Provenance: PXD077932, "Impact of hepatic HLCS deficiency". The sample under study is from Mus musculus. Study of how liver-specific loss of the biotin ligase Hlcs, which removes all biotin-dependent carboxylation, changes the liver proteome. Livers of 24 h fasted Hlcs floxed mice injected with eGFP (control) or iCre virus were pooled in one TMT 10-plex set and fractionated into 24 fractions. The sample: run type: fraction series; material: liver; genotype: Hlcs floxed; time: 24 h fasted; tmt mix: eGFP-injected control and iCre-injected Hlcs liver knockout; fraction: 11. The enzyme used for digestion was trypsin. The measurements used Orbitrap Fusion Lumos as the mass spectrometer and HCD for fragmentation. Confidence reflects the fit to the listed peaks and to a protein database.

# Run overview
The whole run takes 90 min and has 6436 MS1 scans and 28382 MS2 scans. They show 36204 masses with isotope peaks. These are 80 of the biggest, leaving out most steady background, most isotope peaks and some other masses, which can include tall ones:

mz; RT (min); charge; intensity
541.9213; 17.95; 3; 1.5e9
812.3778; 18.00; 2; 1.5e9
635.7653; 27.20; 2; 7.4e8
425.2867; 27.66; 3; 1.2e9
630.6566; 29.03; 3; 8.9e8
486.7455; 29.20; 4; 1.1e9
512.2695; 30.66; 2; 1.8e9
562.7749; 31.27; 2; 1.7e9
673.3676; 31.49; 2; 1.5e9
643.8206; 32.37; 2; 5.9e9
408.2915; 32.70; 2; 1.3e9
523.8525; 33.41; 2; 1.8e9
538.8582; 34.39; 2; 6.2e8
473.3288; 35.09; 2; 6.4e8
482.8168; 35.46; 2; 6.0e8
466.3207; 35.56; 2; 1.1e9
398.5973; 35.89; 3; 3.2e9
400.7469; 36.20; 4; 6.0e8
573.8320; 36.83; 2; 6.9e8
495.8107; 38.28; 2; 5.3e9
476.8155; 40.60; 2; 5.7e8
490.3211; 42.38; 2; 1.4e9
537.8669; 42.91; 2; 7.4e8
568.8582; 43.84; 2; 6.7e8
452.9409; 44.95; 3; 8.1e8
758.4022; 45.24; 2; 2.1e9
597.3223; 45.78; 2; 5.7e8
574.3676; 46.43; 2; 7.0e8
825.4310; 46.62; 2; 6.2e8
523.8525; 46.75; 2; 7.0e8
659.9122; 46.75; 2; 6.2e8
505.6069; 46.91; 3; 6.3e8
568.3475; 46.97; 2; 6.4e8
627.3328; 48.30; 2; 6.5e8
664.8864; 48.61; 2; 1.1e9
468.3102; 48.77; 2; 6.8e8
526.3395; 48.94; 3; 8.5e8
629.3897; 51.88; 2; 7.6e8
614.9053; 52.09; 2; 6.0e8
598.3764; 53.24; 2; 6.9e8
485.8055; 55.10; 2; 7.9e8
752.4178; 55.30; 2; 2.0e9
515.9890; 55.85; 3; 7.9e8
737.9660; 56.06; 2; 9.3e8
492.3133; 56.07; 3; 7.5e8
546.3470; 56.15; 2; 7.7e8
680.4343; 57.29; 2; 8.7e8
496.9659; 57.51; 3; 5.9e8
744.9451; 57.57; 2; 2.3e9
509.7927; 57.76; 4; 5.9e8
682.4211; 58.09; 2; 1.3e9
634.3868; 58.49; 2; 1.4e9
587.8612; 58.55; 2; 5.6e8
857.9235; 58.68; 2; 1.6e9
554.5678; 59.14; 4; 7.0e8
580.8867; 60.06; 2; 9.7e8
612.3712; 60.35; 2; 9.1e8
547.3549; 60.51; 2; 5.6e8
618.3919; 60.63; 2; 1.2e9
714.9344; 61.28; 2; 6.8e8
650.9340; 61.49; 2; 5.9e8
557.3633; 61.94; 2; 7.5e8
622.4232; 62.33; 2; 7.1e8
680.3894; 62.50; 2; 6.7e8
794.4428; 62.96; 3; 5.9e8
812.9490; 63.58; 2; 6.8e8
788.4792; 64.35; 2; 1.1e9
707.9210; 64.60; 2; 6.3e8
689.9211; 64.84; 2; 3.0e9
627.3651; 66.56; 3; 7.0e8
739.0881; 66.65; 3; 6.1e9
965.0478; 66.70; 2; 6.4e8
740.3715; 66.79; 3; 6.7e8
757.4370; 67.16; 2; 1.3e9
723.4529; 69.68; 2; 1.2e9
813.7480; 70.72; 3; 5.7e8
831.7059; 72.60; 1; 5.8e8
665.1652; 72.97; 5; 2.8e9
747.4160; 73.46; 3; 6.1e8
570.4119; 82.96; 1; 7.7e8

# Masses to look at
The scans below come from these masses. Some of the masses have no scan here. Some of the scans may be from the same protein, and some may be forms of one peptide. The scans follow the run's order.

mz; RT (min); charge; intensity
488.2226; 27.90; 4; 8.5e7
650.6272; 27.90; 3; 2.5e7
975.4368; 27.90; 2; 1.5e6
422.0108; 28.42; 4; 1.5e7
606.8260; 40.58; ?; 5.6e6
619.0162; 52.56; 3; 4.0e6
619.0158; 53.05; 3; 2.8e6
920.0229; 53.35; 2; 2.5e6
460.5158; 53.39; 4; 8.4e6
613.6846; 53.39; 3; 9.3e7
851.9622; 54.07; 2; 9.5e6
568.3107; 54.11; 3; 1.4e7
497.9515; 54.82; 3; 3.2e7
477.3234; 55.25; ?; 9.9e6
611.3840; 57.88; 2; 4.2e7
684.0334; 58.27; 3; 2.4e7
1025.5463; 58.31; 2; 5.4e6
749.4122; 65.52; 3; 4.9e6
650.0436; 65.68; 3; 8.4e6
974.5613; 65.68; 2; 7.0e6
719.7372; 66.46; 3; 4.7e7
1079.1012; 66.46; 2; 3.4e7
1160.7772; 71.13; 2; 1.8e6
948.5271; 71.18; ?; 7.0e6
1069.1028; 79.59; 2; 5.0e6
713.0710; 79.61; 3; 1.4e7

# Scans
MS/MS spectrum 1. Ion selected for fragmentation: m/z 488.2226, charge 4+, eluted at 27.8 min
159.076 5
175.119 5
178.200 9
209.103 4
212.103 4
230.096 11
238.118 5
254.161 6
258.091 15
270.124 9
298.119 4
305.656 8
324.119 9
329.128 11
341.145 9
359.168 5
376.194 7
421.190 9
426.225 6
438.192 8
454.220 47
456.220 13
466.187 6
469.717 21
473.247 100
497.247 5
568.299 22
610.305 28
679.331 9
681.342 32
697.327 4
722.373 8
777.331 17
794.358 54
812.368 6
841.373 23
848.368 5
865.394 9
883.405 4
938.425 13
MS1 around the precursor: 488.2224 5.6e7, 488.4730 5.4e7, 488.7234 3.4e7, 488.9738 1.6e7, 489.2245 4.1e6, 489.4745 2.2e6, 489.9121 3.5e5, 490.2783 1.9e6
Marked peaks: y4 473.247; b6-H2O 794.358; b3-H2O 454.220; y6 681.342; y5 610.305; y7 841.373; internal WRPQ 568.299; y8(2+) 469.717; internal PC[+57.0215] 258.091; y4-NH3 456.220; y8 938.425; internal PC[+57.0215]-CO 230.096; internal PC[+57.0215]A 329.128; internal PQD 341.145; b7-H2O 865.394; y7(2+) 421.190; b5-H2O 679.331; y5(2+) 305.656; y3 376.194; internal PC[+57.0215]AH 466.187; b6 812.368; internal RP 254.161; y1 175.119; internal RPQD 497.247; y3-NH3 359.168; b2-H2O 298.119; b7 883.405; internal AH 209.103; internal PN 212.103
Call: EWRPQDAEPC[+57.0215]AHPNSR
Chance of being right: 99%
From: Phosphoenolpyruvate carboxykinase, cytosolic [GTP] (Pck1, Q9Z2V4)

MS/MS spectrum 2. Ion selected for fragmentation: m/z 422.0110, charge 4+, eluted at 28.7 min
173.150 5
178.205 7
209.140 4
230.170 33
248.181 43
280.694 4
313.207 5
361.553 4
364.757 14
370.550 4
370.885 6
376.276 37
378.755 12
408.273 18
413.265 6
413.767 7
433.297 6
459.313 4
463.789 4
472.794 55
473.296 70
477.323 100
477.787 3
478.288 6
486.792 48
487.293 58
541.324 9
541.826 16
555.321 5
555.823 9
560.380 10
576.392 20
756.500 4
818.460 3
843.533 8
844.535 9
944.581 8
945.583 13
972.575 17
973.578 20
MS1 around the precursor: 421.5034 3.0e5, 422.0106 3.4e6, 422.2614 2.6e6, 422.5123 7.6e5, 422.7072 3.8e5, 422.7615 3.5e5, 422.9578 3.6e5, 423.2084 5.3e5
Marked peaks: b6(2+) M+1 487.293; b6(2+) 486.792; y1 376.276; intact tag 230.170; y3 576.392; b6 M+1 973.578; b6 972.575; a6 944.581; y5(2+) 413.767; b7(2+) 555.321; b7(3+) 370.550; b6-H2O(2+) 477.787
Call: [+229.1629]-DTTRRLHSLK[+229.1629]
Chance of being right: 50%
From: Protein TASOR 2 (Tasor2, Q5DTT3), if the peptide is right

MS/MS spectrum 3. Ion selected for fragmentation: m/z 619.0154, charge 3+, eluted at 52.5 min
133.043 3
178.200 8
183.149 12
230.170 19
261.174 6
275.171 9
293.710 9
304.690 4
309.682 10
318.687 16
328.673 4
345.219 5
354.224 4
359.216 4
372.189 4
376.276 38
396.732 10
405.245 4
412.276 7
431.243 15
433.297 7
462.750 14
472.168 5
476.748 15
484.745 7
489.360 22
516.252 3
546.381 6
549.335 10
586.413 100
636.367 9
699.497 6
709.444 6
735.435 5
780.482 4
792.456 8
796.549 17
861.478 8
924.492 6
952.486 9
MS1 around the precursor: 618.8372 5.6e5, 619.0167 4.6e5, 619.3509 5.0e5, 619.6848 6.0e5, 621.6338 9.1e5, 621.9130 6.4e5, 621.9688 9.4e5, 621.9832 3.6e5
Marked peaks: y3 586.413; y1 376.276; y2 489.360; intact tag 230.170; y5 796.549; y3(2+) 293.710; y4 699.497; b4(2+) 372.189; b3(2+) 328.673; imm. C(cam) 133.043
Call: [+229.1629]-C[+57.0215]LH[+15.9949]SVGC[+57.0215]PLPLK[+229.1629]
Chance of being right: 75%
From: Phosphoenolpyruvate carboxykinase, cytosolic [GTP] (Pck1, Q9Z2V4), if the peptide is right

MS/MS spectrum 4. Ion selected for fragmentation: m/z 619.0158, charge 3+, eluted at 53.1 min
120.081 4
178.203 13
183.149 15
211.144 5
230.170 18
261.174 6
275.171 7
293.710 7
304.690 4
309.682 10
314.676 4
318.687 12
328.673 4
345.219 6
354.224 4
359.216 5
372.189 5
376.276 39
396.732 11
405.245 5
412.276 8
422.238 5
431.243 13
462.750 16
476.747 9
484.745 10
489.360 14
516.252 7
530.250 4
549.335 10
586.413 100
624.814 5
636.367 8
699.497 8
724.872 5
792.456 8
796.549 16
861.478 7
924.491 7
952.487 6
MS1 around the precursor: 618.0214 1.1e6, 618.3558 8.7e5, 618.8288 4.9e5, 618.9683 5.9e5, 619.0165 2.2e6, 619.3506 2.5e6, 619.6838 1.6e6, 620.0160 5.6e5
Marked peaks: y3 586.413; y1 376.276; intact tag 230.170; y5 796.549; internal PL-CO 183.149; y2 489.360; y4 699.497; y3(2+) 293.710; b4(2+) 372.189; internal PL 211.144; b3(2+) 328.673; b7(2+) 530.250
Call: [+229.1629]-C[+57.0215]LH[+15.9949]SVGC[+57.0215]PLPLK[+229.1629]
Chance of being right: 75%
From: Phosphoenolpyruvate carboxykinase, cytosolic [GTP] (Pck1, Q9Z2V4), if the peptide is right

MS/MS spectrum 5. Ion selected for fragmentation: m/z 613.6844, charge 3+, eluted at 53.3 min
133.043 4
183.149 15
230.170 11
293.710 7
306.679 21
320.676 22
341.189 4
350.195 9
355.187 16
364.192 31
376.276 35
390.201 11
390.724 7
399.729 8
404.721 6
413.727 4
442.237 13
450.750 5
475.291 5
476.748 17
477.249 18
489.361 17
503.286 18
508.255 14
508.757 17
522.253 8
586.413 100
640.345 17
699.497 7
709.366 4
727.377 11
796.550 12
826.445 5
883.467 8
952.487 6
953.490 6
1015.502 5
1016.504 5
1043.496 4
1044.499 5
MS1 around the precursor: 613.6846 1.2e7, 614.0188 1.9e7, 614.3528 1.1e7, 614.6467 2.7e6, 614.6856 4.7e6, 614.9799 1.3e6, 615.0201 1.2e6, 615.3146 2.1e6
Marked peaks: y3 586.413; y1 376.276; b4(2+) 364.192; b3(2+) 320.676; b2 503.286; y2 489.361; b3 640.345; b4-H2O(2+) 355.187; b6(2+) 442.237; y5 796.550; b4 727.377; b1 390.201; intact tag 230.170; b6 883.467; b7(2+) 522.253; y3(2+) 293.710; y4 699.497; b5-H2O(2+) 404.721; a7 M+1 1016.504; a7 1015.502; b7 M+1 1044.499; a2 475.291; b5 826.445; b5(2+) 413.727; b4-H2O 709.366; b7 1043.496; imm. C(cam) 133.043
Call: [+229.1629]-C[+57.0215]LHSVGC[+57.0215]PLPLK[+229.1629]
Chance of being right: 99%
From: Phosphoenolpyruvate carboxykinase, cytosolic [GTP] (Pck1, Q9Z2V4)

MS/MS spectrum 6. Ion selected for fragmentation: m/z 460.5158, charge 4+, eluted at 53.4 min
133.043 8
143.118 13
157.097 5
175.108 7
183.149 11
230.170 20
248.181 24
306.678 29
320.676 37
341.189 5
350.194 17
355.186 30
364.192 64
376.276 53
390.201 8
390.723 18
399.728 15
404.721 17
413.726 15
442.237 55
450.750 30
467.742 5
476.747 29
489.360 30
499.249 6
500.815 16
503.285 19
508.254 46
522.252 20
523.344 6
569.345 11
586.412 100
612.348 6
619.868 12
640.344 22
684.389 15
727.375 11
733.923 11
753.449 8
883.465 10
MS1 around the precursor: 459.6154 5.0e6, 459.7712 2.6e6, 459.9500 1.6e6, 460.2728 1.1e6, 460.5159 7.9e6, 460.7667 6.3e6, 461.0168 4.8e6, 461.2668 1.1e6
Same neutral mass as scan 5, at another charge and at about the same time. Recurring here: that scan's b4(2+), b5(2+), b6, b6(2+), b7(2+), y1, y2 and y3.
Marked peaks: y3 586.412; b4(2+) 364.192; b6(2+) 442.237; y1 376.276; b3(2+) 320.676; b4-H2O(2+) 355.186; y2 489.360; b3 640.344; intact tag 230.170; b7(2+) 522.252; b2 503.285; b5-H2O(2+) 404.721; b5(2+) 413.726; b4 727.375; b6 883.465; imm. C(cam) 133.043; b1 390.201; a3 612.348; internal VG 157.097
Call: [+229.1629]-C[+57.0215]LHSVGC[+57.0215]PLPLK[+229.1629]
Chance of being right: 99%
From: Phosphoenolpyruvate carboxykinase, cytosolic [GTP] (Pck1, Q9Z2V4)

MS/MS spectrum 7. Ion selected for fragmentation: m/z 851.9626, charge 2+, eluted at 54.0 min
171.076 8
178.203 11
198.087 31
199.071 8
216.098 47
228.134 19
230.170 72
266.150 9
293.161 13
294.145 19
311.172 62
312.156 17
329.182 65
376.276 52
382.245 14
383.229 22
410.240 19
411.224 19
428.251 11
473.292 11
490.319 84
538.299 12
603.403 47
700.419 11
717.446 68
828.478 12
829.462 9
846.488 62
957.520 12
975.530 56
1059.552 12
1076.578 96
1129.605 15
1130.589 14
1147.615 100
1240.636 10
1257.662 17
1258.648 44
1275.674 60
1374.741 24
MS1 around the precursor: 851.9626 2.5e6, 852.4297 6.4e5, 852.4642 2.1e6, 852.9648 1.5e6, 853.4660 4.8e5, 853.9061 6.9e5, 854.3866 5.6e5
Marked peaks: y8 1147.615; y7 1076.578; y2 490.319; intact tag 230.170; y4 717.446; b3 329.182; b3-H2O 311.172; y5 846.488; y9 1275.674; y6 975.530; y1 376.276; y3 603.403; b2 216.098; y9-NH3 1258.648; b2-H2O 198.087; y10 1374.741; b4-NH3 411.224; b4-H2O 410.240; internal VQ 228.134; y9-H2O 1257.662; b3-NH3 312.156; y8-H2O 1129.605; y8-NH3 1130.589; y6-H2O 957.520; y5-H2O 828.478; b5-H2O 538.299; y7-NH3 1059.552; y2-NH3 473.292; b4 428.251; y4-NH3 700.419; y5-NH3 829.462; b2-NH3 199.071
Call: QSLVQATEENLNK[+229.1629]
Chance of being right: 99%
From: Inter alpha-trypsin inhibitor, heavy chain 4 (Itih4, A6X935)

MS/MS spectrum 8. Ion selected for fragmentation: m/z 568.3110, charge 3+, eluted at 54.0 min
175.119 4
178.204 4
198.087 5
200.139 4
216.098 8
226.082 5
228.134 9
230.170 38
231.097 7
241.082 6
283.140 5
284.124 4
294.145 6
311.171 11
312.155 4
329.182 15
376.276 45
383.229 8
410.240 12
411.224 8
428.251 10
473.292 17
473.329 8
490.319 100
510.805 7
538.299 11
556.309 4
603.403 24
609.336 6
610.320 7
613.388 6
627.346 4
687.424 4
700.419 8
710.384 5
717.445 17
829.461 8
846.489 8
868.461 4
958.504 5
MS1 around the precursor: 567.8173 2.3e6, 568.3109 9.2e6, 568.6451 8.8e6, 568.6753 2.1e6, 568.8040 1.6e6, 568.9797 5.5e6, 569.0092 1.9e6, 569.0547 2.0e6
The same neutral mass as scan 7, at another charge and at about the same time. Recurring here: that scan's b2, b3, b4, y1, y2, y3, y4 and y5.
Marked peaks: y2 490.319; y1 376.276; intact tag 230.170; y3 603.403; y4 717.445; y2-NH3 473.292; b3 329.182; b4-H2O 410.240; b3-H2O 311.171; b5-H2O 538.299; b4 428.251; internal VQ 228.134; b2 216.098; y5 846.489; y5-NH3 829.461; b4-NH3 411.224; y4-NH3 700.419; internal TE 231.097; b6-NH3 610.320; b6-H2O 609.336; b2-H2O 198.087; y6-NH3 958.504; b7-H2O 710.384; b5 556.309; b6 627.346; internal VQ-CO 200.139; b3-NH3 312.155
Call: QSLVQATEENLNK[+229.1629]
Chance of being right: 99%
From: Inter alpha-trypsin inhibitor, heavy chain 4 (Itih4, A6X935)

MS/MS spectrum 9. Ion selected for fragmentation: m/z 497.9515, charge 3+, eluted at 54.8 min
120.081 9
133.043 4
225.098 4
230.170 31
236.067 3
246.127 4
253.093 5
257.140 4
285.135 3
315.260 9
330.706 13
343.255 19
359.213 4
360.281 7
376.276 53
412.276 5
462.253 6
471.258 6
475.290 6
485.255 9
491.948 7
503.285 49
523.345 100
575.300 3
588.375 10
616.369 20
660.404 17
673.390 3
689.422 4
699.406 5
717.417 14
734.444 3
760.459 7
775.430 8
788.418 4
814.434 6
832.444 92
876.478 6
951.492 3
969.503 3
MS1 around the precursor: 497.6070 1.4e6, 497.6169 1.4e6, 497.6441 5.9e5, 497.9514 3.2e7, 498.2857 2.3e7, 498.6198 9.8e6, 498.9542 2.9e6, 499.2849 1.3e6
Marked peaks: y2 523.345; b5 832.444; y1 376.276; b2 503.285; intact tag 230.170; b3 616.369; b1 343.255; y3 660.404; b4 717.417; y3(2+) 330.706; a3 588.375; imm. F 120.081; a1 315.260; b6(2+) 485.255; y4 775.430; p-H2O(3+) 491.948; y5 876.478; b5-H2O 814.434; a2 475.290; b4-H2O 699.406; internal DH 253.093; internal DH-CO 225.098; internal HF-CO 257.140; imm. C(cam) 133.043; a4 689.422; internal HF 285.135; b6 969.503; y7(2+) 575.300; b6-H2O 951.492
Call: [+229.1629]-IC[+57.0215]LTDHFK[+229.1629]
Chance of being right: 99%
From: Ubiquitin-fold modifier-conjugating enzyme 1 (Ufc1, Q9CR09)

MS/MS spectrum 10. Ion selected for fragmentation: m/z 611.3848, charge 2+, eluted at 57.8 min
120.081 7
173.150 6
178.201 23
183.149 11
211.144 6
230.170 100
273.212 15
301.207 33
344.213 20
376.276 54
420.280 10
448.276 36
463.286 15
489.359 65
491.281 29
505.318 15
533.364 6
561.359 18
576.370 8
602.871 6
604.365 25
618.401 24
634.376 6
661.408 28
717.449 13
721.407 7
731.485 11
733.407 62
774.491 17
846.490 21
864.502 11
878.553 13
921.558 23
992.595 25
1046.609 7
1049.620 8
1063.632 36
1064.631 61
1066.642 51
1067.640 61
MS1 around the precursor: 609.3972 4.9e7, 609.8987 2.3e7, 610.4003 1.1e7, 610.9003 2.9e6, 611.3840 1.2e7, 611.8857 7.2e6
Marked peaks: intact tag 230.170; y2 489.359; b5 733.407; y1 376.276; b2 448.276; b1 301.207; y4 661.408; y6 921.558; b6 846.490; b3 561.359; y5 774.491; a1 273.212; a2 420.280; imm. F 120.081; p-NH3(2+) 602.871; a3 533.364
Call: [+229.1629]-AFIGDIK[+229.1629]
Chance of being right: 95%
From: Inter-alpha-trypsin inhibitor heavy chain H1 (Itih1, Q61702)

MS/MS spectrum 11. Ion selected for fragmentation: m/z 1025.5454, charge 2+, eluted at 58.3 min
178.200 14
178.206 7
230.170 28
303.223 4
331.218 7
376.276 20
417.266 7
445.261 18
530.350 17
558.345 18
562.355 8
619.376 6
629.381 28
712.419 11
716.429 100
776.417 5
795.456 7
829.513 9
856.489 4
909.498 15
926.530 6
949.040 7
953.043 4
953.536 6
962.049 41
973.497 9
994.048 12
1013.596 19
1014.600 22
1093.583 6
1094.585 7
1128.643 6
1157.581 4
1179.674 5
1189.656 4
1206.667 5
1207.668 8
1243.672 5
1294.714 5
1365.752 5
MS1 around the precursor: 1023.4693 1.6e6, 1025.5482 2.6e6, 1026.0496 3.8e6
Marked peaks: y4 716.429; intact tag 230.170; b4 629.381; y7 M+1 1014.600; y1 376.276; y7 1013.596; b2 445.261; b3 558.345; a3 530.350; b5-CH4SO 712.419; y5 829.513; b7-CH4SO 973.497; y2 562.355; b1 331.218; a2 417.266; y3 619.376; b5 776.417; b9-CH4SO 1157.581; a1 303.223
Call: [+229.1629]-TNLAM[+15.9949]M[+15.9949]NPSLPGWK[+229.1629]
Chance of being right: 99%
From: Phosphoenolpyruvate carboxykinase, cytosolic [GTP] (Pck1, Q9Z2V4)

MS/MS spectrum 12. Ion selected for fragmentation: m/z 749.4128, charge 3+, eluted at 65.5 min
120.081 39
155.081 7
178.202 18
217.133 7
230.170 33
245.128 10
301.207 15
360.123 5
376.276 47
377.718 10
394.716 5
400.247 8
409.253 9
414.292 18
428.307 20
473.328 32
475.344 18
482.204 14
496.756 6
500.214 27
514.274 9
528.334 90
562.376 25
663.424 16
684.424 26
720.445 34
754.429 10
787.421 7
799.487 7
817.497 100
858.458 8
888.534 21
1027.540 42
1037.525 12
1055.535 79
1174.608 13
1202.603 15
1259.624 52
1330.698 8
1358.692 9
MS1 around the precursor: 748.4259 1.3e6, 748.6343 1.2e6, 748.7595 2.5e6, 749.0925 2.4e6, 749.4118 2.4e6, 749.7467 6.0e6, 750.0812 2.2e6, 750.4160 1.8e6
Marked peaks: y6 817.497; b3 528.334; b8 1055.535; b10 1259.624; y1 376.276; a8 1027.540; imm. F 120.081; y5 720.445; intact tag 230.170; y3 562.376; y7 888.534; y2 475.344; b2 414.292; y4 663.424; b9 1202.603; b1 301.207; a9 1174.608; b8-H2O 1037.525; b5 754.429; y6(2+) 409.253; b11 1358.692; y6-H2O(2+) 400.247; a11 1330.698; y6-H2O 799.487; internal PG 155.081
Call: [+229.1629]-AINPEN[-17.0265]GFFGVAPGTSVK[+229.1629]
Chance of being right: 70%
From: Phosphoenolpyruvate carboxykinase, cytosolic [GTP] (Pck1, Q9Z2V4), if the peptide is right

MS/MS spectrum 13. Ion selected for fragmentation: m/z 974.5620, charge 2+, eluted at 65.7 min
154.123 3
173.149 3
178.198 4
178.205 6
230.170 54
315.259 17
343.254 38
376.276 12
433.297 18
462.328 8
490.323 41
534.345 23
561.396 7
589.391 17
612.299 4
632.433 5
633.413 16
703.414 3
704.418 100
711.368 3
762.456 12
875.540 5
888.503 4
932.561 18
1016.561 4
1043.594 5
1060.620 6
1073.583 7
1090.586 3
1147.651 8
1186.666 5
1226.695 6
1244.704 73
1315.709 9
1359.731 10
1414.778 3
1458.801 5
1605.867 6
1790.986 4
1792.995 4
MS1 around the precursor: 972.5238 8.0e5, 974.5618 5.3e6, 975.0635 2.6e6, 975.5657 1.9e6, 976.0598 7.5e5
Marked peaks: b4 704.418; y10 1244.704; intact tag 230.170; b2 490.323; b1 343.254; y3 534.345; y7 932.561; y2 433.297; b3 589.391; a1 315.259; y4 633.413; y5 762.456; y1 376.276; y11 1359.731; b10 1315.709; a2 462.328; y9 1147.651; a3 561.396; b8 1073.583; y10-H2O 1226.695; y13 1605.867; y8 1060.620; y8-NH3 1043.594; y6 875.540; b9 1186.666; y12 1458.801; b7 1016.561; internal PSQGLE 612.299; b6 888.503; b11 1414.778
Call: [+229.1629]-LFVDPSQGLEVTGK[+229.1629]
Chance of being right: 99%
From: Inter alpha-trypsin inhibitor, heavy chain 4 (Itih4, A6X935)

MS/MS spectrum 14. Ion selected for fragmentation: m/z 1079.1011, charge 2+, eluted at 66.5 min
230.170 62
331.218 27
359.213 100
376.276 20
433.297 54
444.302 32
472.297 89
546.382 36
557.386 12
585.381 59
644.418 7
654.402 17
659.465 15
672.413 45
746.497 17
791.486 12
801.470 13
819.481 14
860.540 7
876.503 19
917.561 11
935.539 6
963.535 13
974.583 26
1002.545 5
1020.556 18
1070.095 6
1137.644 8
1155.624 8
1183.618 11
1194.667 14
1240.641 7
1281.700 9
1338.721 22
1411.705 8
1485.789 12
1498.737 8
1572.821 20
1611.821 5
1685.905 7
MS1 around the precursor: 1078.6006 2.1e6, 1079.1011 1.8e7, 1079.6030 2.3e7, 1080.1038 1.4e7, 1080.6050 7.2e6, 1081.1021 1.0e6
Marked peaks: b1 359.213; b2 472.297; intact tag 230.170; b3 585.381; y2 433.297; b4 672.413; y3 546.382; a2 444.302; a1 331.218; y8 974.583; y12 1338.721; y14 1572.821; y1 376.276; b6 876.503; b8 1020.556; b4-H2O 654.402; y5 746.497; y4 659.465; y10 1194.667; b5 819.481; b7 963.535; b5-H2O 801.470; y13 1485.789; a3 557.386; a5 791.486; y7 917.561; b9 1183.618; y11 1281.700; a9 1155.624; b12 1411.705; y9 1137.644; b13 1498.737; y6 860.540; y15 1685.905; b10 1240.641; a4 644.418; a7 935.539; p-H2O(2+) 1070.095; b8-H2O 1002.545; b14 1611.821
Call: [+229.1629]-EIISFGSGYGGNSLLGK[+229.1629]
Chance of being right: 99%
From: Phosphoenolpyruvate carboxykinase, cytosolic [GTP] (Pck1, Q9Z2V4)

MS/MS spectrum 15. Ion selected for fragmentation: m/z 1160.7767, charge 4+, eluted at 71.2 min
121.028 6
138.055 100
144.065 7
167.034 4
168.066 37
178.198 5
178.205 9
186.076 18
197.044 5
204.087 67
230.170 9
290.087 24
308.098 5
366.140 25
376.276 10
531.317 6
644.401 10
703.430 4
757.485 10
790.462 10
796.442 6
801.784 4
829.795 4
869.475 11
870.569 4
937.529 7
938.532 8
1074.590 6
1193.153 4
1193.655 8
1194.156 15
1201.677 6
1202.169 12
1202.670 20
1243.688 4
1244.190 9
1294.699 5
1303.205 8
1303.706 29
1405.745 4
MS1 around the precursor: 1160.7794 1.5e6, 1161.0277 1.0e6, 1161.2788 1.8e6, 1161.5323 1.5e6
Marked peaks: oxonium HexNAc fragment 138.055; oxonium HexNAc 204.087; oxonium HexNAc-2H2O 168.066; y9 1303.706; oxonium HexHexNAc 366.140; oxonium NeuGc-H2O 290.087; Y0(2+) M+2 1202.670; oxonium HexNAc-H2O 186.076; Y0(2+) M+1 1202.169; b4 644.401; b5 757.485; y5 790.462; y1 376.276; intact tag 230.170; Y1(2+) 1303.205; y6 M+1 938.532; oxonium HexNAc fragment 144.065; y6 937.529; b3 531.317; y7 1074.590; Y0(2+) 1201.677; oxonium NeuGc 308.098; y4 703.430; b6 870.569
Call: [+229.1629]-GLMLLLN[+2236.7623]DTQHFSNNVK[+229.1629] via the M+1 peak
Chance of being right: 90%
From: Inter alpha-trypsin inhibitor, heavy chain 4 (Itih4, A6X935)

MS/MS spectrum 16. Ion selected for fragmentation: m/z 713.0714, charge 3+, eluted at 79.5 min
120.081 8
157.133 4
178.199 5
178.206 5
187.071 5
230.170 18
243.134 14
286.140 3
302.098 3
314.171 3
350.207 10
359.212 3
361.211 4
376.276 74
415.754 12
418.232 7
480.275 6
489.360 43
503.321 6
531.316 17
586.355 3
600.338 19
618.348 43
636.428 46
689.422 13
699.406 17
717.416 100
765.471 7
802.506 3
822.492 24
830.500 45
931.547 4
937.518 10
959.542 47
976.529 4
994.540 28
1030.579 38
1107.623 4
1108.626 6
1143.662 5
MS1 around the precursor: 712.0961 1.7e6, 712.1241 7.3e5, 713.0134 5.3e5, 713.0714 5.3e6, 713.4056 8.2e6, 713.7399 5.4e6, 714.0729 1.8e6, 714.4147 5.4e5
Marked peaks: b5 717.416; y1 376.276; b7 959.542; y3 636.428; b6 830.500; b4 618.348; y2 489.360; b8 1030.579; y7 994.540; y5 822.492; b4-H2O 600.338; intact tag 230.170; b3 531.316; b5-H2O 699.406; internal LE 243.134; a5 689.422; y6 937.518; imm. F 120.081; y4 765.471; b2 418.232; a3 503.321; y8 M+1 1108.626; internal GE 187.071; b9 1143.662; a7 931.547; y7-H2O 976.529; y8 1107.623; b1 361.211; internal LEA 314.171; internal LGD 286.140; a6 802.506; internal DGE 302.098
Call: [+229.1629]-MGISVLEALGDGEFIK[+229.1629]
Chance of being right: 99%
From: Phosphoenolpyruvate carboxykinase, cytosolic [GTP] (Pck1, Q9Z2V4)

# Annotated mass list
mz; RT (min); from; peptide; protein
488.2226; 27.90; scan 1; EWRPQDAEPC[+57.0215]AHPNSR; Pck1
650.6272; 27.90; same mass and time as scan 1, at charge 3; EWRPQDAEPC[+57.0215]AHPNSR; Pck1
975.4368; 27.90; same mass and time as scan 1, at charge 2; EWRPQDAEPC[+57.0215]AHPNSR; Pck1
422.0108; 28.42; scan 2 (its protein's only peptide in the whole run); [+229.1629]-DTTRRLHSLK[+229.1629] (uncertain); Tasor2, if the peptide is right (rests on one peptide)
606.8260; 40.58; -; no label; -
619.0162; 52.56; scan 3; [+229.1629]-C[+57.0215]LH[+15.9949]SVGC[+57.0215]PLPLK[+229.1629] (uncertain); Pck1, if the peptide is right
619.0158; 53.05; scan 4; [+229.1629]-C[+57.0215]LH[+15.9949]SVGC[+57.0215]PLPLK[+229.1629] (uncertain); Pck1, if the peptide is right
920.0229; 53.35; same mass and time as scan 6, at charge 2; [+229.1629]-C[+57.0215]LHSVGC[+57.0215]PLPLK[+229.1629]; Pck1
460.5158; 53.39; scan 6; [+229.1629]-C[+57.0215]LHSVGC[+57.0215]PLPLK[+229.1629]; Pck1
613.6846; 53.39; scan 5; [+229.1629]-C[+57.0215]LHSVGC[+57.0215]PLPLK[+229.1629]; Pck1
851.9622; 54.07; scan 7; QSLVQATEENLNK[+229.1629]; Itih4
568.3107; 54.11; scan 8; QSLVQATEENLNK[+229.1629]; Itih4
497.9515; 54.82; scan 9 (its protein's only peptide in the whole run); [+229.1629]-IC[+57.0215]LTDHFK[+229.1629]; Ufc1 (rests on one peptide)
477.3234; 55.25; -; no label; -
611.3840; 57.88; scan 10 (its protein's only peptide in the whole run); [+229.1629]-AFIGDIK[+229.1629]; Itih1 (rests on one peptide)
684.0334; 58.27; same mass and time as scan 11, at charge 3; [+229.1629]-TNLAM[+15.9949]M[+15.9949]NPSLPGWK[+229.1629]; Pck1
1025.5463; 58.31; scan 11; [+229.1629]-TNLAM[+15.9949]M[+15.9949]NPSLPGWK[+229.1629]; Pck1
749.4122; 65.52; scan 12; [+229.1629]-AINPEN[-17.0265]GFFGVAPGTSVK[+229.1629] (uncertain); Pck1, if the peptide is right
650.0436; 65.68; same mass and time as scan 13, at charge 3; [+229.1629]-LFVDPSQGLEVTGK[+229.1629]; Itih4
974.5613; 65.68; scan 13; [+229.1629]-LFVDPSQGLEVTGK[+229.1629]; Itih4
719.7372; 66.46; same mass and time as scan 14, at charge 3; [+229.1629]-EIISFGSGYGGNSLLGK[+229.1629]; Pck1
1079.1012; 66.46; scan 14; [+229.1629]-EIISFGSGYGGNSLLGK[+229.1629]; Pck1
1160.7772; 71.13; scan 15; [+229.1629]-GLMLLLN[+2236.7623]DTQHFSNNVK[+229.1629] via the M+1 peak; Itih4
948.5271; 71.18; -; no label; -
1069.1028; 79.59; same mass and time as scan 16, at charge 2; [+229.1629]-MGISVLEALGDGEFIK[+229.1629]; Pck1
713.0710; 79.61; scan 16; [+229.1629]-MGISVLEALGDGEFIK[+229.1629]; Pck1

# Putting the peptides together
- Scans 1, 5, 6, 11, 14 and 16: 5 peptides of Phosphoenolpyruvate carboxykinase, cytosolic [GTP] (Pck1, Q9Z2V4). These scans cover residues 176-203, 227-243, 291-304 and 390-405 of its 622 residues. Scans 3, 4 and 12 may belong here too.
- Scans 7, 8, 13 and 15: 3 peptides of Inter alpha-trypsin inhibitor, heavy chain 4 (Itih4, A6X935). These scans cover residues 324-336, 773-786 and 868-884 of its 942 residues.